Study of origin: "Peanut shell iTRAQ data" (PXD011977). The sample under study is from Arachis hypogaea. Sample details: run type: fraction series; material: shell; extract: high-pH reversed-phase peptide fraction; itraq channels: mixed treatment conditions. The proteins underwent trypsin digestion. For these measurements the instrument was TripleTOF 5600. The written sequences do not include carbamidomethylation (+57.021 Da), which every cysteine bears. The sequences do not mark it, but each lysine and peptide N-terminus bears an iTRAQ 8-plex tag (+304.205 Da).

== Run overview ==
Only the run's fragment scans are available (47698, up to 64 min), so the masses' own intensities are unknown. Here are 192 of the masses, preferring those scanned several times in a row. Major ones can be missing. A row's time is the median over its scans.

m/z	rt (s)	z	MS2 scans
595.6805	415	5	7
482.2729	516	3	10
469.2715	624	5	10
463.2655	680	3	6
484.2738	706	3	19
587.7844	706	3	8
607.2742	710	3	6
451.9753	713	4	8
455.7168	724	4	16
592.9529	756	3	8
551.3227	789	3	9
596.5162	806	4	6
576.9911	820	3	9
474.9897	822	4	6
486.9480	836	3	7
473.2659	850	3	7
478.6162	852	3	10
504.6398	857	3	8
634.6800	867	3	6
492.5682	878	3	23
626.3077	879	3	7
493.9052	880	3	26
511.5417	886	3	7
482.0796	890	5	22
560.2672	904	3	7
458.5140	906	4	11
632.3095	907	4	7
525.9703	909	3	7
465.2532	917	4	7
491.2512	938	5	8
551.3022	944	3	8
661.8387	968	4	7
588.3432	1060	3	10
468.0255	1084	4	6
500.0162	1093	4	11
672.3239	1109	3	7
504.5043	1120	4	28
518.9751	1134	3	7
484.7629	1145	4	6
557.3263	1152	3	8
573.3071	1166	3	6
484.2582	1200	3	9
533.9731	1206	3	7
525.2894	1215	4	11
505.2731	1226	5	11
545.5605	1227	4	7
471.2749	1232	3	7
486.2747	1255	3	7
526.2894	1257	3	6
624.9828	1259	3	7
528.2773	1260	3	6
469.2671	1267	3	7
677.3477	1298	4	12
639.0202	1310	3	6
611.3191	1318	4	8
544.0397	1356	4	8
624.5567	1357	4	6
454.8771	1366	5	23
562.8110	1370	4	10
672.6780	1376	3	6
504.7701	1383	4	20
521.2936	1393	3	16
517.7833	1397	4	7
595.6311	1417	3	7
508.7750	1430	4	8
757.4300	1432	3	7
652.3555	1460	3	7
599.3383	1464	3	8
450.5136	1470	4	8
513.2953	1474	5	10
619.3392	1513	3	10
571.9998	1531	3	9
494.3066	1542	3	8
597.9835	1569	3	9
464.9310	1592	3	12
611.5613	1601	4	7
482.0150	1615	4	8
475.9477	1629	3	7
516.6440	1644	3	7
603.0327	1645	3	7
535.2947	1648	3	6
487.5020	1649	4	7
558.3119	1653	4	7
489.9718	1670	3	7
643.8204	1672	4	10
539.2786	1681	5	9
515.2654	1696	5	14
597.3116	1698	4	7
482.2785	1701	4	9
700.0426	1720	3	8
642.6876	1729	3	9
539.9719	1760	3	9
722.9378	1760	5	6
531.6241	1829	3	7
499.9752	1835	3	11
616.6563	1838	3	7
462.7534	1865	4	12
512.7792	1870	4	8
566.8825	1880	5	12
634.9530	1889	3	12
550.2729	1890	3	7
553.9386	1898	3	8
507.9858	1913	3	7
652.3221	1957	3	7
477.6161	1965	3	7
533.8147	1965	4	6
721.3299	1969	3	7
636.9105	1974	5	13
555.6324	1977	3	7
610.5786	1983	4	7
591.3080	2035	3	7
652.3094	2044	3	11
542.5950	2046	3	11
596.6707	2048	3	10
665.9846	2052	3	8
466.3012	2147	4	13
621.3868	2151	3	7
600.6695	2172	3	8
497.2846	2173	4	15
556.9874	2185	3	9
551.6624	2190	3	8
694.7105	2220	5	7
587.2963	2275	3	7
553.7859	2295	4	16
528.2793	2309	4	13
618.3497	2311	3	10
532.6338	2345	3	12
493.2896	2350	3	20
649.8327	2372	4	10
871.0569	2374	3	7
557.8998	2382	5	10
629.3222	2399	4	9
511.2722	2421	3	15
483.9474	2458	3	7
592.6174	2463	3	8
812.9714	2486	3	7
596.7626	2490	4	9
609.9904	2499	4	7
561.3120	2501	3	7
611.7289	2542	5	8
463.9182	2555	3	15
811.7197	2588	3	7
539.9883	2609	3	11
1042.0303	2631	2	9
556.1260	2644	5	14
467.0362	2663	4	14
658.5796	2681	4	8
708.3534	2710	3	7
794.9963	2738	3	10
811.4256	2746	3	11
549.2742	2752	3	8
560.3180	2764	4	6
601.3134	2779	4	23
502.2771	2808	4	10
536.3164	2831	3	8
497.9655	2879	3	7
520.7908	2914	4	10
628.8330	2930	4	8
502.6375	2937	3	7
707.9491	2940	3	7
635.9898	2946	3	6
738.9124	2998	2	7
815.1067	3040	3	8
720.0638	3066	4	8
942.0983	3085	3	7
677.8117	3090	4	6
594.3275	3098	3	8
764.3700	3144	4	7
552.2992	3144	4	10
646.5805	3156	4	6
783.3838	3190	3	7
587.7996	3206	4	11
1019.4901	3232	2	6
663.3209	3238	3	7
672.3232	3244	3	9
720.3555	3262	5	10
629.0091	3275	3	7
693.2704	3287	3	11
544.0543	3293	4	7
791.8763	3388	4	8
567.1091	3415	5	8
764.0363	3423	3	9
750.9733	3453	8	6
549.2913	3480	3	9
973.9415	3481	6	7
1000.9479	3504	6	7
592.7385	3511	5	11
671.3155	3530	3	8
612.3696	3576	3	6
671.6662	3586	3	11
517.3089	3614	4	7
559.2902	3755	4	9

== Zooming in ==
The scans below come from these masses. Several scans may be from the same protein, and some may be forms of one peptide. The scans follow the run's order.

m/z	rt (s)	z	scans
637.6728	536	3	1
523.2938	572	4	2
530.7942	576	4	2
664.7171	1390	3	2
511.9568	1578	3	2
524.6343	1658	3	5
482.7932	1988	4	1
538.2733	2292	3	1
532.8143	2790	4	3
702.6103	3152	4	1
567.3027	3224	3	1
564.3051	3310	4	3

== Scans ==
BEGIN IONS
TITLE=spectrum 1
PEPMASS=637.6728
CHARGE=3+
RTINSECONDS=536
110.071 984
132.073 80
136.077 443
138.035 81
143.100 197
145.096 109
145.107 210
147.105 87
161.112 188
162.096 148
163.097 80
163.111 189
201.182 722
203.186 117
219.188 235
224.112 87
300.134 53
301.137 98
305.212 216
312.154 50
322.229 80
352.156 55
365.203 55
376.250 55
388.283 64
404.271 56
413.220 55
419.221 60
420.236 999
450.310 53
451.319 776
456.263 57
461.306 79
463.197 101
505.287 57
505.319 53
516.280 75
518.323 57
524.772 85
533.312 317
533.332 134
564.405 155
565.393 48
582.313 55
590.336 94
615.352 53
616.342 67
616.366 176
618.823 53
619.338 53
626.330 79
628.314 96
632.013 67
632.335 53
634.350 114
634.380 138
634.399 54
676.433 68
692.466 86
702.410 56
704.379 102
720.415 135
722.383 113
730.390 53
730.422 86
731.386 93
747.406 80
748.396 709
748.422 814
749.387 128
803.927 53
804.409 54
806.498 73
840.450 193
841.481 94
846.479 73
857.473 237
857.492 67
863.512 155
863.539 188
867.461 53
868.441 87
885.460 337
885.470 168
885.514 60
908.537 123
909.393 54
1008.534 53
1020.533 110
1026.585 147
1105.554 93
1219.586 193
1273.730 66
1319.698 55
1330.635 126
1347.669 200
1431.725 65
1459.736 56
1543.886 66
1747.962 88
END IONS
Assignments:
451.319 y1+
564.405 y2+
692.466 y3+
806.498 y4+
863.512 y5+
1026.585 y6+
582.313 y7++
420.236 b1+
533.332 b2+
634.380 b3+
748.422 b4+
885.470 b5+
524.772 b6++
1105.554 b7+
1219.586 b8+
1347.669 b9+
846.479 y5-NH3+
505.287 y6-NH3++
616.366 b3-H2O+
730.390 b4-H2O+
731.386 b4-NH3+
867.461 b5-H2O+
868.441 b5-NH3+
1330.635 b9-NH3+
722.383 b10-NH3++
505.319 a2+
720.415 a4+
857.473 a5+
632.013 p-NH3+++
300.134 internal GNQ
413.220 internal GNQI
463.197 internal YGNQ
110.071 immonium H
136.077 immonium Y
305.212 intact tag
Shortlist: {"DITNHYGNQIK": 0.99}
Source protein: Acidic endochitinase (DS421_19g668200, A0A6B9VCC1)

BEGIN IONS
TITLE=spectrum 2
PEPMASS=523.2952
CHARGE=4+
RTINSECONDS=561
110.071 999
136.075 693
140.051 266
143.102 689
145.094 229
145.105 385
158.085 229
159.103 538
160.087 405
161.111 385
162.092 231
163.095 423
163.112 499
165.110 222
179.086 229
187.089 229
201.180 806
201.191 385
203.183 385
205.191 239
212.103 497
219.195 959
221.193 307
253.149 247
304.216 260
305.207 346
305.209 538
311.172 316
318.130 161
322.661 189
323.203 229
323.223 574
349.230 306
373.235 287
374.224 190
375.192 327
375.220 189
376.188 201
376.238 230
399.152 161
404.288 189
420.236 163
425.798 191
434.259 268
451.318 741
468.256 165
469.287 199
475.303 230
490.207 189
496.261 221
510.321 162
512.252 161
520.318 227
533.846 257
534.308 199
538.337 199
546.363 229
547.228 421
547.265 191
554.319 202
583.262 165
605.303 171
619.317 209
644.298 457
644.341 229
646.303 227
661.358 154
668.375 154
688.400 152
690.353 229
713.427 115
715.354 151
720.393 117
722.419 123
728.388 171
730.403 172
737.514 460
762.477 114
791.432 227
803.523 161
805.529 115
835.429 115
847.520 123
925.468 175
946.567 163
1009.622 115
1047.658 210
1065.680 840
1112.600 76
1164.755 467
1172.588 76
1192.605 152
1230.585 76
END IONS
Assignments:
375.192 y3+
490.207 y4+
547.265 y5+
644.298 y6+
322.661 y6++
715.354 y7+
737.514 b1+
425.798 b2++
1065.680 b4+
1164.755 b5+
1047.658 b4-H2O+
305.209 intact tag
Shortlist: {"KLTNVPNAPGN[Deamidated]EAR": 0.80}
Source protein: SUMO-activating enzyme subunit (Ahy_B08g089835, A0A444XYY5), if the peptide is right

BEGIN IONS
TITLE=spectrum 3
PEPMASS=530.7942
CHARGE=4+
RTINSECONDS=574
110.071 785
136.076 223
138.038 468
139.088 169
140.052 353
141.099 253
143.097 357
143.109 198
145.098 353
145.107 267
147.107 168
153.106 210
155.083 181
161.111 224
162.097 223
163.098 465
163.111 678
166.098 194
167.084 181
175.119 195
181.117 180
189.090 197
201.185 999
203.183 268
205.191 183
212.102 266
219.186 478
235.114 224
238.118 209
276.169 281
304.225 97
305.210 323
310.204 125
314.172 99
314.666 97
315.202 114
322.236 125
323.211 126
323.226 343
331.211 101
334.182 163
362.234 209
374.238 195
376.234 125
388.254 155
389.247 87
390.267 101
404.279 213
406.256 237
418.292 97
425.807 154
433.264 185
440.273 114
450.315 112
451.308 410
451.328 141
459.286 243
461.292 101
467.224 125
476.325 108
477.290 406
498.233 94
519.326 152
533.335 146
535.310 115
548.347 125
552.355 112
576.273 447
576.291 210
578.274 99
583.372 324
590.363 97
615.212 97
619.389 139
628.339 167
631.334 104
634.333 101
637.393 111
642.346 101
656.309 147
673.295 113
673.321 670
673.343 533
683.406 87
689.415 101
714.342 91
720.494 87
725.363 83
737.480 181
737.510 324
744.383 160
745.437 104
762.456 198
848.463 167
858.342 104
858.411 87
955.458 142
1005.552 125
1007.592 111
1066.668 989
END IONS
Assignments:
175.119 y1+
276.169 y2+
576.273 y5+
673.321 y6+
858.411 y8+
955.458 y9+
737.510 b1+
425.807 b2++
476.325 b3++
1066.668 b4+
583.372 b5++
656.309 y6-NH3+
305.210 intact tag
Shortlist: {"KLTDVPNAPGNETR": 0.99}
Source protein: a variant or close relative of SUMO-activating enzyme subunit (Ahy_B08g089835, A0A444XYY5)

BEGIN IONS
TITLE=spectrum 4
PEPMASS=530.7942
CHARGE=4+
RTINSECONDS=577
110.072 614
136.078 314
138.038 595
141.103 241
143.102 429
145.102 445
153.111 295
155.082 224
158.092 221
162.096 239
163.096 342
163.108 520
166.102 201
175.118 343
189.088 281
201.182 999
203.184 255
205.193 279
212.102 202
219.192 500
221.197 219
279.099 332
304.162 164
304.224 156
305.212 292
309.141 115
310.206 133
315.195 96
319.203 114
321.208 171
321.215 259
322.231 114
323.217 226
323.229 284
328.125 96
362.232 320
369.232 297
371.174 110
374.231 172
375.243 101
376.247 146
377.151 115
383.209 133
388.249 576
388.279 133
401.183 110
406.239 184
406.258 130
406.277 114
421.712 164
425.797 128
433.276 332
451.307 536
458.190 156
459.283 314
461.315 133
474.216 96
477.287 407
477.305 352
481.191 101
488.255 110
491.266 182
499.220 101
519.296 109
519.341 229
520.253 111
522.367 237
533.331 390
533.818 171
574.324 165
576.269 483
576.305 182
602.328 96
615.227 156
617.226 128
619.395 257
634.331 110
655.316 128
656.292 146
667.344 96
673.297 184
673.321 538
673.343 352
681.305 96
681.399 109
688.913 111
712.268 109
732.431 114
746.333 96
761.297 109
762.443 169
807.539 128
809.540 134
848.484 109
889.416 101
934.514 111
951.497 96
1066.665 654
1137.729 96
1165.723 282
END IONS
Same precursor as scan 3 and at about the same time. Recurring here: scan 3's b2++, b4+, y1+, y5+ and y6+.
Assignments:
175.118 y1+
576.269 y5+
673.321 y6+
425.797 b2++
1066.665 b4+
1165.723 b5+
688.913 b7++
158.092 y1-NH3+
655.316 y6-H2O+
656.292 y6-NH3+
1137.729 a5+
305.212 intact tag
Shortlist: {"KLTDVPNAPGNETR": 0.90}
Source protein: a variant or close relative of SUMO-activating enzyme subunit (Ahy_B08g089835, A0A444XYY5)

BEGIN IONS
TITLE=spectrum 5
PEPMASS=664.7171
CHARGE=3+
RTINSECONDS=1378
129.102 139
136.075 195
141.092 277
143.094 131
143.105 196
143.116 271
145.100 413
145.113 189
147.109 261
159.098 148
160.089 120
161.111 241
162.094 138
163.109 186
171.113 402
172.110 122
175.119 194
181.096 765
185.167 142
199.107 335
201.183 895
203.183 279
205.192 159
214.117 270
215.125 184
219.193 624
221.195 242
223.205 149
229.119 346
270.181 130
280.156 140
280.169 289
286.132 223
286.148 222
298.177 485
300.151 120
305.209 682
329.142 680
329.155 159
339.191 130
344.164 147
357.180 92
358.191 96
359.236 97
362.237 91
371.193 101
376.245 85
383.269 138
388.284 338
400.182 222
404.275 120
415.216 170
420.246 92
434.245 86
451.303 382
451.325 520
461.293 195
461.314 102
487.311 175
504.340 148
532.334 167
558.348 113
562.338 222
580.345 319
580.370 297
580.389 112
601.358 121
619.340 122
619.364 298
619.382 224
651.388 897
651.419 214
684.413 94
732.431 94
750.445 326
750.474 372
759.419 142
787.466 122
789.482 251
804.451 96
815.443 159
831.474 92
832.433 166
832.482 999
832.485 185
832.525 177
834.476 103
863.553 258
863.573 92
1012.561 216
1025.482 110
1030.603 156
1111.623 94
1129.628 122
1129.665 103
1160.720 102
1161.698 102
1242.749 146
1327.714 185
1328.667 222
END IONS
Assignments:
451.325 y1+
580.370 y2+
863.553 y5+
532.334 y7++
434.245 b1+
815.443 b4+
1129.628 b7+
562.338 y2-H2O+
789.482 y4-NH3+
1160.720 y8-NH3+
580.345 y8-H2O++
1111.623 b7-H2O+
136.075 immonium Y
Shortlist: {"EAFYNLSGLLEK": 0.60}
Source protein: Uncharacterized protein (Ahy_B09g099475, A0A444XU08), if the peptide is right

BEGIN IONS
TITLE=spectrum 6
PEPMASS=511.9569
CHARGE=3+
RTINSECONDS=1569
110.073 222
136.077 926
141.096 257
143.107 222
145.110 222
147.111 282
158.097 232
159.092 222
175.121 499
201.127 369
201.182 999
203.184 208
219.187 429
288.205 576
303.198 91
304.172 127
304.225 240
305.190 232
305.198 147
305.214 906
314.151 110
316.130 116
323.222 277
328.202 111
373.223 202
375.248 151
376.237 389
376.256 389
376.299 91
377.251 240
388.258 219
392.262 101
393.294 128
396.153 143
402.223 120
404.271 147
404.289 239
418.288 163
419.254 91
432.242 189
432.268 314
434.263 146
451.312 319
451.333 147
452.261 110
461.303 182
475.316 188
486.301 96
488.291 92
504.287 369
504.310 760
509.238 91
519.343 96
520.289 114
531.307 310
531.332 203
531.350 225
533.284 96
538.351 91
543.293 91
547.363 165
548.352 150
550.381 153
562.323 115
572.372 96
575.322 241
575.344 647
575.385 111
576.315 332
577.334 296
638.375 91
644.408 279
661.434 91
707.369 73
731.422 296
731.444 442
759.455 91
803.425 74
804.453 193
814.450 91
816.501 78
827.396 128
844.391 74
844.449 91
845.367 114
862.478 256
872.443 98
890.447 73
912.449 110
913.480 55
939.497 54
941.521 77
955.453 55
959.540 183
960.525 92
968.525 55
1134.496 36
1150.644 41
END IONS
Assignments:
175.121 y1+
432.268 y4+
531.332 y5+
644.408 y6+
731.444 y7+
862.478 y8+
959.540 y9+
376.256 b1+
504.310 b2+
575.344 b3+
803.425 b5+
890.447 b6+
158.097 y1-NH3+
328.202 y3-NH3+
844.449 y8-H2O+
941.521 y9-H2O+
486.301 b2-H2O+
872.443 b6-H2O+
547.363 a3+
316.130 internal PMS
305.214 intact tag
Shortlist: {"AQAPMSIVSLGR": 0.99}
Source protein: FAD/NAD(P)-binding domain-containing protein (Ahy_A03g015805, A0A445E1J5)

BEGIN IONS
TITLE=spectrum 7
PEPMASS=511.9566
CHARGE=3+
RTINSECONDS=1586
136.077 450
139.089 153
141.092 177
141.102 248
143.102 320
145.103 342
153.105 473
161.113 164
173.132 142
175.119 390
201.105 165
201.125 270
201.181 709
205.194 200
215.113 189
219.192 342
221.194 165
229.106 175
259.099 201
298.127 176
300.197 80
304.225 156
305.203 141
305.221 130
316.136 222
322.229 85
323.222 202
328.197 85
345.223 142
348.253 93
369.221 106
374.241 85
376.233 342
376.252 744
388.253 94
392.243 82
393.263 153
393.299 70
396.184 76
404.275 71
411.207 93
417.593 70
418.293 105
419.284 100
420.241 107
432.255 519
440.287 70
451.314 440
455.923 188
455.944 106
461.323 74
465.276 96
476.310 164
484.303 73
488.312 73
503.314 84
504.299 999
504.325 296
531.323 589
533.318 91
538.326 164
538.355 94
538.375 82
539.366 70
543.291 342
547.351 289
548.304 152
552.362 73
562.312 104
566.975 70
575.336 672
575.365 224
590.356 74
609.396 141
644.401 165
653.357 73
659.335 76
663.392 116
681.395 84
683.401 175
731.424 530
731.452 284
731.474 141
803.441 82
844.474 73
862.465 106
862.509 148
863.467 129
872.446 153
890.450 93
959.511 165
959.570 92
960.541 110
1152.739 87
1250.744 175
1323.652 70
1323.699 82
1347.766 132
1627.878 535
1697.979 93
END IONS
Same precursor as scan 6 and at about the same time. Recurring here: scan 6's b3+, b5+, b6+, y1+, y5+, y6+, y7+ and y8+.
Assignments:
175.119 y1+
345.223 y3+
432.255 y4+
531.323 y5+
644.401 y6+
731.452 y7+
862.465 y8+
959.511 y9+
376.252 b1+
504.299 b2+
575.336 b3+
803.441 b5+
890.450 b6+
215.113 y2-NH3+
328.197 y3-NH3+
844.474 y8-H2O+
872.446 b6-H2O+
348.253 a1+
476.310 a2+
547.351 a3+
316.136 internal PMS
Shortlist: {"AQAPMSIVSLGR": 0.99}
Source protein: FAD/NAD(P)-binding domain-containing protein (Ahy_A03g015805, A0A445E1J5)

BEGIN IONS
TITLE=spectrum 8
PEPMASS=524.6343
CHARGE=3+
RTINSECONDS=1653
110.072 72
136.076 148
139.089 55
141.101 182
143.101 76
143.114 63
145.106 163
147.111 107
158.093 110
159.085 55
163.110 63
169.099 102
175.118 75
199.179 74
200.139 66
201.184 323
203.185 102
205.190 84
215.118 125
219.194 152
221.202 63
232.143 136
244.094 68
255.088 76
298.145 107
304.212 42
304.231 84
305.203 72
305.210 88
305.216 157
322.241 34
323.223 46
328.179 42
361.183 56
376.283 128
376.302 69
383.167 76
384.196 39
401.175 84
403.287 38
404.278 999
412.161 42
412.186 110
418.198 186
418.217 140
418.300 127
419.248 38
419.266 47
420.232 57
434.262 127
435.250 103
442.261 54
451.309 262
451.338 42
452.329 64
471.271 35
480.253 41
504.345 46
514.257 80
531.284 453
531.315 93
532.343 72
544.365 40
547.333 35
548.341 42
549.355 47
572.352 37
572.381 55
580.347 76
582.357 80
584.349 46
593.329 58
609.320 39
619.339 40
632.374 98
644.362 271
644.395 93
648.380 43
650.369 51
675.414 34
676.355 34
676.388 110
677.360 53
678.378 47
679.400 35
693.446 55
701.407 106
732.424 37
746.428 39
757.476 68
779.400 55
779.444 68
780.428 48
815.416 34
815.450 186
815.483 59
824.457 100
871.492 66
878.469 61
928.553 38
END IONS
Assignments:
175.118 y1+
232.143 y2+
361.183 y3+
418.198 y4+
531.284 y5+
644.362 y6+
757.476 y7+
871.492 y8+
404.278 b1+
572.381 b3+
701.407 b4+
815.450 b5+
928.553 b6+
158.093 y1-NH3+
215.118 y2-NH3+
401.175 y4-NH3+
514.257 y5-NH3+
376.283 a1+
544.365 a3+
244.094 internal GEG
412.186 internal PAEN
305.210 intact tag
Shortlist: {"VPAENIILGEGR": 0.99}
Source protein: Acyl-CoA dehydrogenase IBR3 (Ahy_Scaffold6g108257, A0A444WQ05)

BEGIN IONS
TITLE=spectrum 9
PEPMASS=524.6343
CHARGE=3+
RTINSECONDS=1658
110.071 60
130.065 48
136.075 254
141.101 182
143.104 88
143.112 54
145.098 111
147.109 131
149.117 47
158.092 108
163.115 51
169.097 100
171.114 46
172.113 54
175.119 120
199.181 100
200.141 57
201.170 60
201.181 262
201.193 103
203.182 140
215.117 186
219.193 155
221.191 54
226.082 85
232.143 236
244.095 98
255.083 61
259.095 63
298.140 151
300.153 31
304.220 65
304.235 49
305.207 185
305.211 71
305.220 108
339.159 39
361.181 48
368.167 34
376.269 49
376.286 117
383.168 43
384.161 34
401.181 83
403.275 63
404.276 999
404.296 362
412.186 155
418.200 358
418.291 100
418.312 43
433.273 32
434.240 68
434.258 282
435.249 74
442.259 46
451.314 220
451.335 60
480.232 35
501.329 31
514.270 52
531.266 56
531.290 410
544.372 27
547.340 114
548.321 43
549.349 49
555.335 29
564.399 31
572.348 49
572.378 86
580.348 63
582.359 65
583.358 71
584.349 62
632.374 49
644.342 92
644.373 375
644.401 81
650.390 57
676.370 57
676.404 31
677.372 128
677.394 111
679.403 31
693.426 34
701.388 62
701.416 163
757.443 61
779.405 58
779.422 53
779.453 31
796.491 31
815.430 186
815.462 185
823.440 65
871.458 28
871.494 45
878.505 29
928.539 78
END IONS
Same precursor as scan 8 and at about the same time. The peaks in common include that scan's b6+, y1+, y2+, y3+, y4+, y5+, y6+ and y8+.
Assignments:
175.119 y1+
232.143 y2+
361.181 y3+
418.200 y4+
531.290 y5+
644.373 y6+
757.443 y7+
871.494 y8+
404.276 b1+
501.329 b2+
572.378 b3+
701.416 b4+
815.462 b5+
928.539 b6+
158.092 y1-NH3+
215.117 y2-NH3+
401.181 y4-NH3+
514.270 y5-NH3+
376.286 a1+
544.372 a3+
226.082 internal GEG-H2O
244.095 internal GEG
298.140 internal PAE
300.153 internal LGE
412.186 internal PAEN
305.211 intact tag
Shortlist: {"VPAENIILGEGR": 0.99}
Source protein: Acyl-CoA dehydrogenase IBR3 (Ahy_Scaffold6g108257, A0A444WQ05)

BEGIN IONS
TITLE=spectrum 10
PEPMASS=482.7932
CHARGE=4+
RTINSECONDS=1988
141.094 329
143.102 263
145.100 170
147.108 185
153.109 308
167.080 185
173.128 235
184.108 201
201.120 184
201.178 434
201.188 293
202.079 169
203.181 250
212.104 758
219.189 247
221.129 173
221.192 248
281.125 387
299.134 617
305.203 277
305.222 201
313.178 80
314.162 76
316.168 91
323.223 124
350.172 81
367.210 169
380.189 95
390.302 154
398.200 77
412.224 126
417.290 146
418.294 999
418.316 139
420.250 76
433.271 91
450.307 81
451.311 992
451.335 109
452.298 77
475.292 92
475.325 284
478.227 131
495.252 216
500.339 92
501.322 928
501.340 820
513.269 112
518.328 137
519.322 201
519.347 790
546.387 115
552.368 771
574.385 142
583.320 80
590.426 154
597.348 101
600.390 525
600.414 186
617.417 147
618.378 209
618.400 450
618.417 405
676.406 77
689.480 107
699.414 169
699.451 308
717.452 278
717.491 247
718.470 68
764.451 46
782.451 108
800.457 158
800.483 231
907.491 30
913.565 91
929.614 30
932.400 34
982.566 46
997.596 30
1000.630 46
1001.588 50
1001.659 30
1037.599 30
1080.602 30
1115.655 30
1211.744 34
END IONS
Assignments:
451.311 y1+
552.368 y2+
699.451 y3+
800.483 y4+
913.565 y5+
1000.630 y6+
418.294 b1+
519.347 b2+
618.417 b3+
717.491 b4+
782.451 y4-H2O+
982.566 y6-H2O+
597.348 y8-H2O++
501.340 b2-H2O+
600.414 b3-H2O+
997.596 b7-H2O+
1211.744 b9-H2O+
390.302 a1+
590.426 a3+
689.480 a4+
281.125 internal PNS-H2O
299.134 internal PNS
350.172 internal TFT
398.200 internal VPNS
412.224 internal PNSL
513.269 internal PNSLT
Shortlist: {"ITVVPNSLTFTK": 0.99}
Source protein: Subtilisin-like protease (Ahy_A04g017840, A0A445DC69)

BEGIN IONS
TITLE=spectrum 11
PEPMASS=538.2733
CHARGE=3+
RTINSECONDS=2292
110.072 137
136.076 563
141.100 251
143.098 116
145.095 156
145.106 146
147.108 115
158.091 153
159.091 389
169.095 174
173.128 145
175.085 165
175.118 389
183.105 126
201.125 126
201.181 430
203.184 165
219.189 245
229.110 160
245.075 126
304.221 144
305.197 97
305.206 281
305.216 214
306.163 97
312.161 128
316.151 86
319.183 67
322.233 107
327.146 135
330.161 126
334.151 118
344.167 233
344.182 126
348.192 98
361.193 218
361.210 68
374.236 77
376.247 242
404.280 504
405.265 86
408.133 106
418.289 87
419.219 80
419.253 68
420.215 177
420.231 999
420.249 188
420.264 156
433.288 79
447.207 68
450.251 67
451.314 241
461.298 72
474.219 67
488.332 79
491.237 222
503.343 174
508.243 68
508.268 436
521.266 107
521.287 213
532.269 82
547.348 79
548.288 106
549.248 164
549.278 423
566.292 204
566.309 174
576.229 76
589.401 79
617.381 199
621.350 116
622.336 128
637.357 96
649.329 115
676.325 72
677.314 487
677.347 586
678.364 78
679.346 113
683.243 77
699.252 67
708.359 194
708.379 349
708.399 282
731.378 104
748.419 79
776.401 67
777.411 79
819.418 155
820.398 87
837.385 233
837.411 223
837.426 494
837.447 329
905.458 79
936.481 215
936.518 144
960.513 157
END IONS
Assignments:
175.118 y1+
361.193 y2+
508.268 y3+
621.350 y4+
708.379 y5+
837.426 y6+
419.219 y6++
936.481 y7+
420.231 b1+
549.278 b2+
677.347 b3+
776.401 b4+
905.458 b5+
158.091 y1-NH3+
344.167 y2-NH3+
491.237 y3-NH3+
819.418 y6-H2O+
820.398 y6-NH3+
521.287 a2+
649.329 a3+
748.419 a4+
532.269 p-H2O+++
316.151 internal VES
330.161 internal ESL
348.192 internal SLF
159.091 immonium W
305.216 intact tag
Shortlist: {"DEQVESLFWR": 0.99}
Source protein: 2-isopropylmalate synthase (Ahy_B09g099473, A0A444XTV0)

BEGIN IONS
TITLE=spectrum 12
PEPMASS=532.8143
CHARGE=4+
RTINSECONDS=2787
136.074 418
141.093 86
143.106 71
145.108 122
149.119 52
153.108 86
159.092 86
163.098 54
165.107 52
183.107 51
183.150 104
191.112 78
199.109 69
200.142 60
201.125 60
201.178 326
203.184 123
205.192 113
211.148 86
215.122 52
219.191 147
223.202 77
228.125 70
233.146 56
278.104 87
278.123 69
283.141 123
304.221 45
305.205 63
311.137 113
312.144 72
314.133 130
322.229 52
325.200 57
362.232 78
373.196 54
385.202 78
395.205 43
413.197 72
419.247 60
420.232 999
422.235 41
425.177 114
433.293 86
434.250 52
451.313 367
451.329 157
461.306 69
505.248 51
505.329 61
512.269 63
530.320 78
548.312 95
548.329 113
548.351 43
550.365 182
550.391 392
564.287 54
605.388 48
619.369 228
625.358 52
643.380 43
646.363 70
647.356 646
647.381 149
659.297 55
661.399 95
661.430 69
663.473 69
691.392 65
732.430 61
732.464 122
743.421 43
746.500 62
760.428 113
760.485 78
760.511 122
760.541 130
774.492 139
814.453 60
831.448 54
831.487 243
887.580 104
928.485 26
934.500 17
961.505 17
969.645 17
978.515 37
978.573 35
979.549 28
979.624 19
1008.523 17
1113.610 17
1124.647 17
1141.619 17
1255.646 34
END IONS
Assignments:
451.313 y1+
550.391 y2+
663.473 y3+
760.511 y4+
420.232 b1+
647.356 b3+
760.428 b4+
831.487 b5+
978.573 b6+
1141.619 b7+
1255.646 b8+
743.421 b4-NH3+
814.453 b5-NH3+
961.505 b6-NH3+
505.329 a2+
619.369 a3+
1113.610 a7+
425.177 internal FYN
136.074 immonium Y
305.205 intact tag
Shortlist: {"DINIAFYNLPIVK": 0.99}
Source protein: DNA replication licensing factor MCM6 (Ahy_A04g020726, A0A445DIN1)

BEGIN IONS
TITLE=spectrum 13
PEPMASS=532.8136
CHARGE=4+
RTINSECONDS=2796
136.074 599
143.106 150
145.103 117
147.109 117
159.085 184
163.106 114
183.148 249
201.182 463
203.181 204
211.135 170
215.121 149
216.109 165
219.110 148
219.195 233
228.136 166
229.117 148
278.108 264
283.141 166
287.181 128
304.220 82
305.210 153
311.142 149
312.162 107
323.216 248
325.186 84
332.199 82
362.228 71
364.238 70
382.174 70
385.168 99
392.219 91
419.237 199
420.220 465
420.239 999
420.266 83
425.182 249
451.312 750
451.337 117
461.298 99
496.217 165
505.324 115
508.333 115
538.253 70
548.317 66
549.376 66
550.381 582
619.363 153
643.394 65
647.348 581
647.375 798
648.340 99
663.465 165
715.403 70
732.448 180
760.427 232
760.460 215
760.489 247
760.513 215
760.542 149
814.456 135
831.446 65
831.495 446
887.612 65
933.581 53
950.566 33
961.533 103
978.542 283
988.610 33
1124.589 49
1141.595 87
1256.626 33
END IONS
Same precursor as scan 12 and at about the same time. Shared peaks include scan 12's b1+, b5+, b7+, y1+, y2+, y3+ and y4+.
Assignments:
451.312 y1+
550.381 y2+
663.465 y3+
760.513 y4+
420.239 b1+
647.375 b3+
760.460 b4+
831.495 b5+
978.542 b6+
1141.595 b7+
814.456 b5-NH3+
961.533 b6-NH3+
1124.589 b7-NH3+
505.324 a2+
619.363 a3+
732.448 a4+
950.566 a6+
219.110 internal AF
228.136 internal IN
278.108 internal YN
283.141 internal FY-CO
311.142 internal FY
325.186 internal NLP
332.199 internal IAF
382.174 internal AFY
425.182 internal FYN
496.217 internal AFYN
538.253 internal FYNL
136.074 immonium Y
305.210 intact tag
Shortlist: {"DINIAFYNLPIVK": 0.99}
Source protein: DNA replication licensing factor MCM6 (Ahy_A04g020726, A0A445DIN1)

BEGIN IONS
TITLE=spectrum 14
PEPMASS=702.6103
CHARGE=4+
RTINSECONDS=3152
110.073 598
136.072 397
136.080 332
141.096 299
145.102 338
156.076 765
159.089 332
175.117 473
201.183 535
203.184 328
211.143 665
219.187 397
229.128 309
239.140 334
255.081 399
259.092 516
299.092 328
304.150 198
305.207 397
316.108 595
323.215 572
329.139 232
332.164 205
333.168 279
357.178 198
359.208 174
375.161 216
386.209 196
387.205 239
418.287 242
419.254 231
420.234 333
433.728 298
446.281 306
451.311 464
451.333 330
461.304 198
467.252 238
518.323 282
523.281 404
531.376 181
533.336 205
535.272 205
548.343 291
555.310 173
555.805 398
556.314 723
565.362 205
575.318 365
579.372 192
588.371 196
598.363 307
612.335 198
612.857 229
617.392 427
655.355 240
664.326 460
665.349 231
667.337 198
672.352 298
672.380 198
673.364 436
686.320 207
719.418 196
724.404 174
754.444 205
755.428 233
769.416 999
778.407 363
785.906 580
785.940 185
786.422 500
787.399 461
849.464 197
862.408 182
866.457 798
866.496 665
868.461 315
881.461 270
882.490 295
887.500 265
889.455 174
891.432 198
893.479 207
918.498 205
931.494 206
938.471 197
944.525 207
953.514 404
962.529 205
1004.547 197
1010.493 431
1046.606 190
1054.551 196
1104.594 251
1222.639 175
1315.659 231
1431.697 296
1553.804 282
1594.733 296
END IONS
Assignments:
175.117 y1+
446.281 y4+
575.318 y5+
672.380 y6+
769.416 y7+
866.457 y8+
433.728 y8++
953.514 y9+
1010.493 y10+
419.254 b1+
518.323 b2+
617.392 b3+
754.444 b4+
882.490 b5+
555.805 b7++
612.335 b8++
785.906 b11++
229.128 y2-NH3+
655.355 y6-NH3+
849.464 y8-NH3+
667.337 y13-H2O++
719.418 b10-H2O++
1553.804 b11-NH3+
918.498 b14-H2O++
962.529 b15-NH3++
357.178 internal QLD
110.073 immonium H
305.207 intact tag
556.314 b7++ isotope
786.422 b11++ isotope
Shortlist: {"NVVHQLDLMTDLLGSPPPESIAR at M+1": 0.80, "NVVHQ[Deamidated]LDLMTDLLGSPPPESIAR": 0.05}
Either deamidation, or the instrument picked a heavier isotope.
Source protein: mitogen-activated protein kinase (Ahy_B03g062398, A0A444ZU22)

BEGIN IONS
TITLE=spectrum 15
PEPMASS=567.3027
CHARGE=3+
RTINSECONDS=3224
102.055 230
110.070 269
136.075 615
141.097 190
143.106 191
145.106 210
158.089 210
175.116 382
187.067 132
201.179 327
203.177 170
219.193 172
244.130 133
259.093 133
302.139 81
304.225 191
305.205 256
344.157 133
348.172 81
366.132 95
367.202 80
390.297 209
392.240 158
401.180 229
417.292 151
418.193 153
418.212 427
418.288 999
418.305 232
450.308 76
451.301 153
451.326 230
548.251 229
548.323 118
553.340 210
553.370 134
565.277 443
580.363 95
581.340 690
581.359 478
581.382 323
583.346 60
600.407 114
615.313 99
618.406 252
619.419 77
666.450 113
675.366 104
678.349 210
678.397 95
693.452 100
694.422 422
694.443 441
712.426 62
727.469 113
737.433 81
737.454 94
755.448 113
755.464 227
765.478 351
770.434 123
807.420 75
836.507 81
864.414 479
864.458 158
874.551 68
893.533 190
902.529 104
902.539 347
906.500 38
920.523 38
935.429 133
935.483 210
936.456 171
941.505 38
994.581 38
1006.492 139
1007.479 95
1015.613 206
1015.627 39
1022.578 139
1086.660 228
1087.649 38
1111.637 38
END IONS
Assignments:
175.116 y1+
418.212 y4+
565.277 y5+
678.349 y6+
807.420 y7+
864.414 y8+
935.483 y9+
1006.492 y10+
418.288 b1+
581.359 b2+
694.443 b3+
765.478 b4+
836.507 b5+
893.533 b6+
1022.578 b7+
158.089 y1-NH3+
344.157 y3-NH3+
401.180 y4-NH3+
548.251 y5-NH3+
390.297 a1+
553.370 a2+
666.450 a3+
994.581 a7+
187.067 internal GE
102.055 immonium E
136.075 immonium Y
1007.479 y10+ isotope
Shortlist: {"IYLAAGELFGGER": 0.99}
Source protein: O-fucosyltransferase family protein (Ahy_B09g100193, A0A444XX27)

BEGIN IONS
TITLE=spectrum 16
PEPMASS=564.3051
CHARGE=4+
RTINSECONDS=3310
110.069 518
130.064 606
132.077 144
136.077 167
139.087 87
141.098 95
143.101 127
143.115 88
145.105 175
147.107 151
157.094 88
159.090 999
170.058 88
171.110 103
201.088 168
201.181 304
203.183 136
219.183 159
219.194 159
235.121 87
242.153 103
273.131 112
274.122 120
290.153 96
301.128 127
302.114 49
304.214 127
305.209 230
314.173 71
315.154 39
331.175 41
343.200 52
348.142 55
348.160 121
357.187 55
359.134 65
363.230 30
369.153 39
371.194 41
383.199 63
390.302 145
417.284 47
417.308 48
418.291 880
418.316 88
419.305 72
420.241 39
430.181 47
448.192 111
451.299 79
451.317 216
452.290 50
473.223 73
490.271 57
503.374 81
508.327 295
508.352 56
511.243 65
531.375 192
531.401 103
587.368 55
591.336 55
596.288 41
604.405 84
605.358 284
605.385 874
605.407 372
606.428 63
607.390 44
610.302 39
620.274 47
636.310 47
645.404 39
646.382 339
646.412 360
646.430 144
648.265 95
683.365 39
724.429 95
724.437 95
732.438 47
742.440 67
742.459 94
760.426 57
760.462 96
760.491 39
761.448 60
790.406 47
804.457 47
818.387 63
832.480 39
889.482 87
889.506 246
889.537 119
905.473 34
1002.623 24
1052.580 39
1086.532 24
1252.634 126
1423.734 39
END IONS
Assignments:
451.317 y1+
508.352 y2+
605.385 y3+
742.459 y4+
1052.580 y6+
591.336 y7++
1252.634 y8+
683.365 y9++
418.291 b1+
531.375 b2+
646.412 b3+
832.480 b4+
889.506 b5+
1002.623 b6+
724.437 y4-H2O+
363.230 y4-NH3++
390.302 a1+
503.374 a2+
242.153 internal GLA
314.173 internal LAE
348.160 internal AEF
357.187 internal WGL
359.134 internal DWG
371.194 internal GLAE
448.192 internal FYH
110.069 immonium H
136.077 immonium Y
159.090 immonium W
305.209 intact tag
Shortlist: {"LIDWGLAEFYHPGK": 0.99}
Source protein: Casein kinase II subunit alpha (Ahy_A01g003465, A0A445ETE7)

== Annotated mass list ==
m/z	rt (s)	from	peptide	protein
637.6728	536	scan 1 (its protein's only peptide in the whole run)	DITNHYGNQIK	Acidic endochitinase (A0A6B9VCC1) (rests on one peptide)
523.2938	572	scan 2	KLTNVPNAPGN[Deamidated]EAR (uncertain)	SUMO-activating enzyme subunit (A0A444XYY5), if the peptide is right
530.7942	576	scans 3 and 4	KLTDVPNAPGNETR	a variant or close relative of SUMO-activating enzyme subunit (A0A444XYY5)
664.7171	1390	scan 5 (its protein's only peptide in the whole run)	EAFYNLSGLLEK (uncertain)	Uncharacterized protein (A0A444XU08), if the peptide is right (rests on one peptide)
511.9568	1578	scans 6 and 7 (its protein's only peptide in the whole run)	AQAPMSIVSLGR	FAD/NAD(P)-binding domain-containing protein (A0A445E1J5) (rests on one peptide)
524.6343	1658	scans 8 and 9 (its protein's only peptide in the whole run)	VPAENIILGEGR	Acyl-CoA dehydrogenase IBR3 (A0A444WQ05) (rests on one peptide)
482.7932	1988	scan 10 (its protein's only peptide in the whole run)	ITVVPNSLTFTK	Subtilisin-like protease (A0A445DC69) (rests on one peptide)
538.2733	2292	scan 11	DEQVESLFWR	2-isopropylmalate synthase (A0A444XTV0)
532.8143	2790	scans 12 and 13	DINIAFYNLPIVK	DNA replication licensing factor MCM6 (A0A445DIN1)
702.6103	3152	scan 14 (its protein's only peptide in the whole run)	NVVHQLDLMTDLLGSPPPESIAR at M+1 (uncertain)	mitogen-activated protein kinase (A0A444ZU22) (rests on one peptide)
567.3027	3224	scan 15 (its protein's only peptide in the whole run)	IYLAAGELFGGER	O-fucosyltransferase family protein (A0A444XX27) (rests on one peptide)
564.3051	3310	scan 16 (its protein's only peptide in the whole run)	LIDWGLAEFYHPGK	Casein kinase II subunit alpha (A0A445ETE7) (rests on one peptide)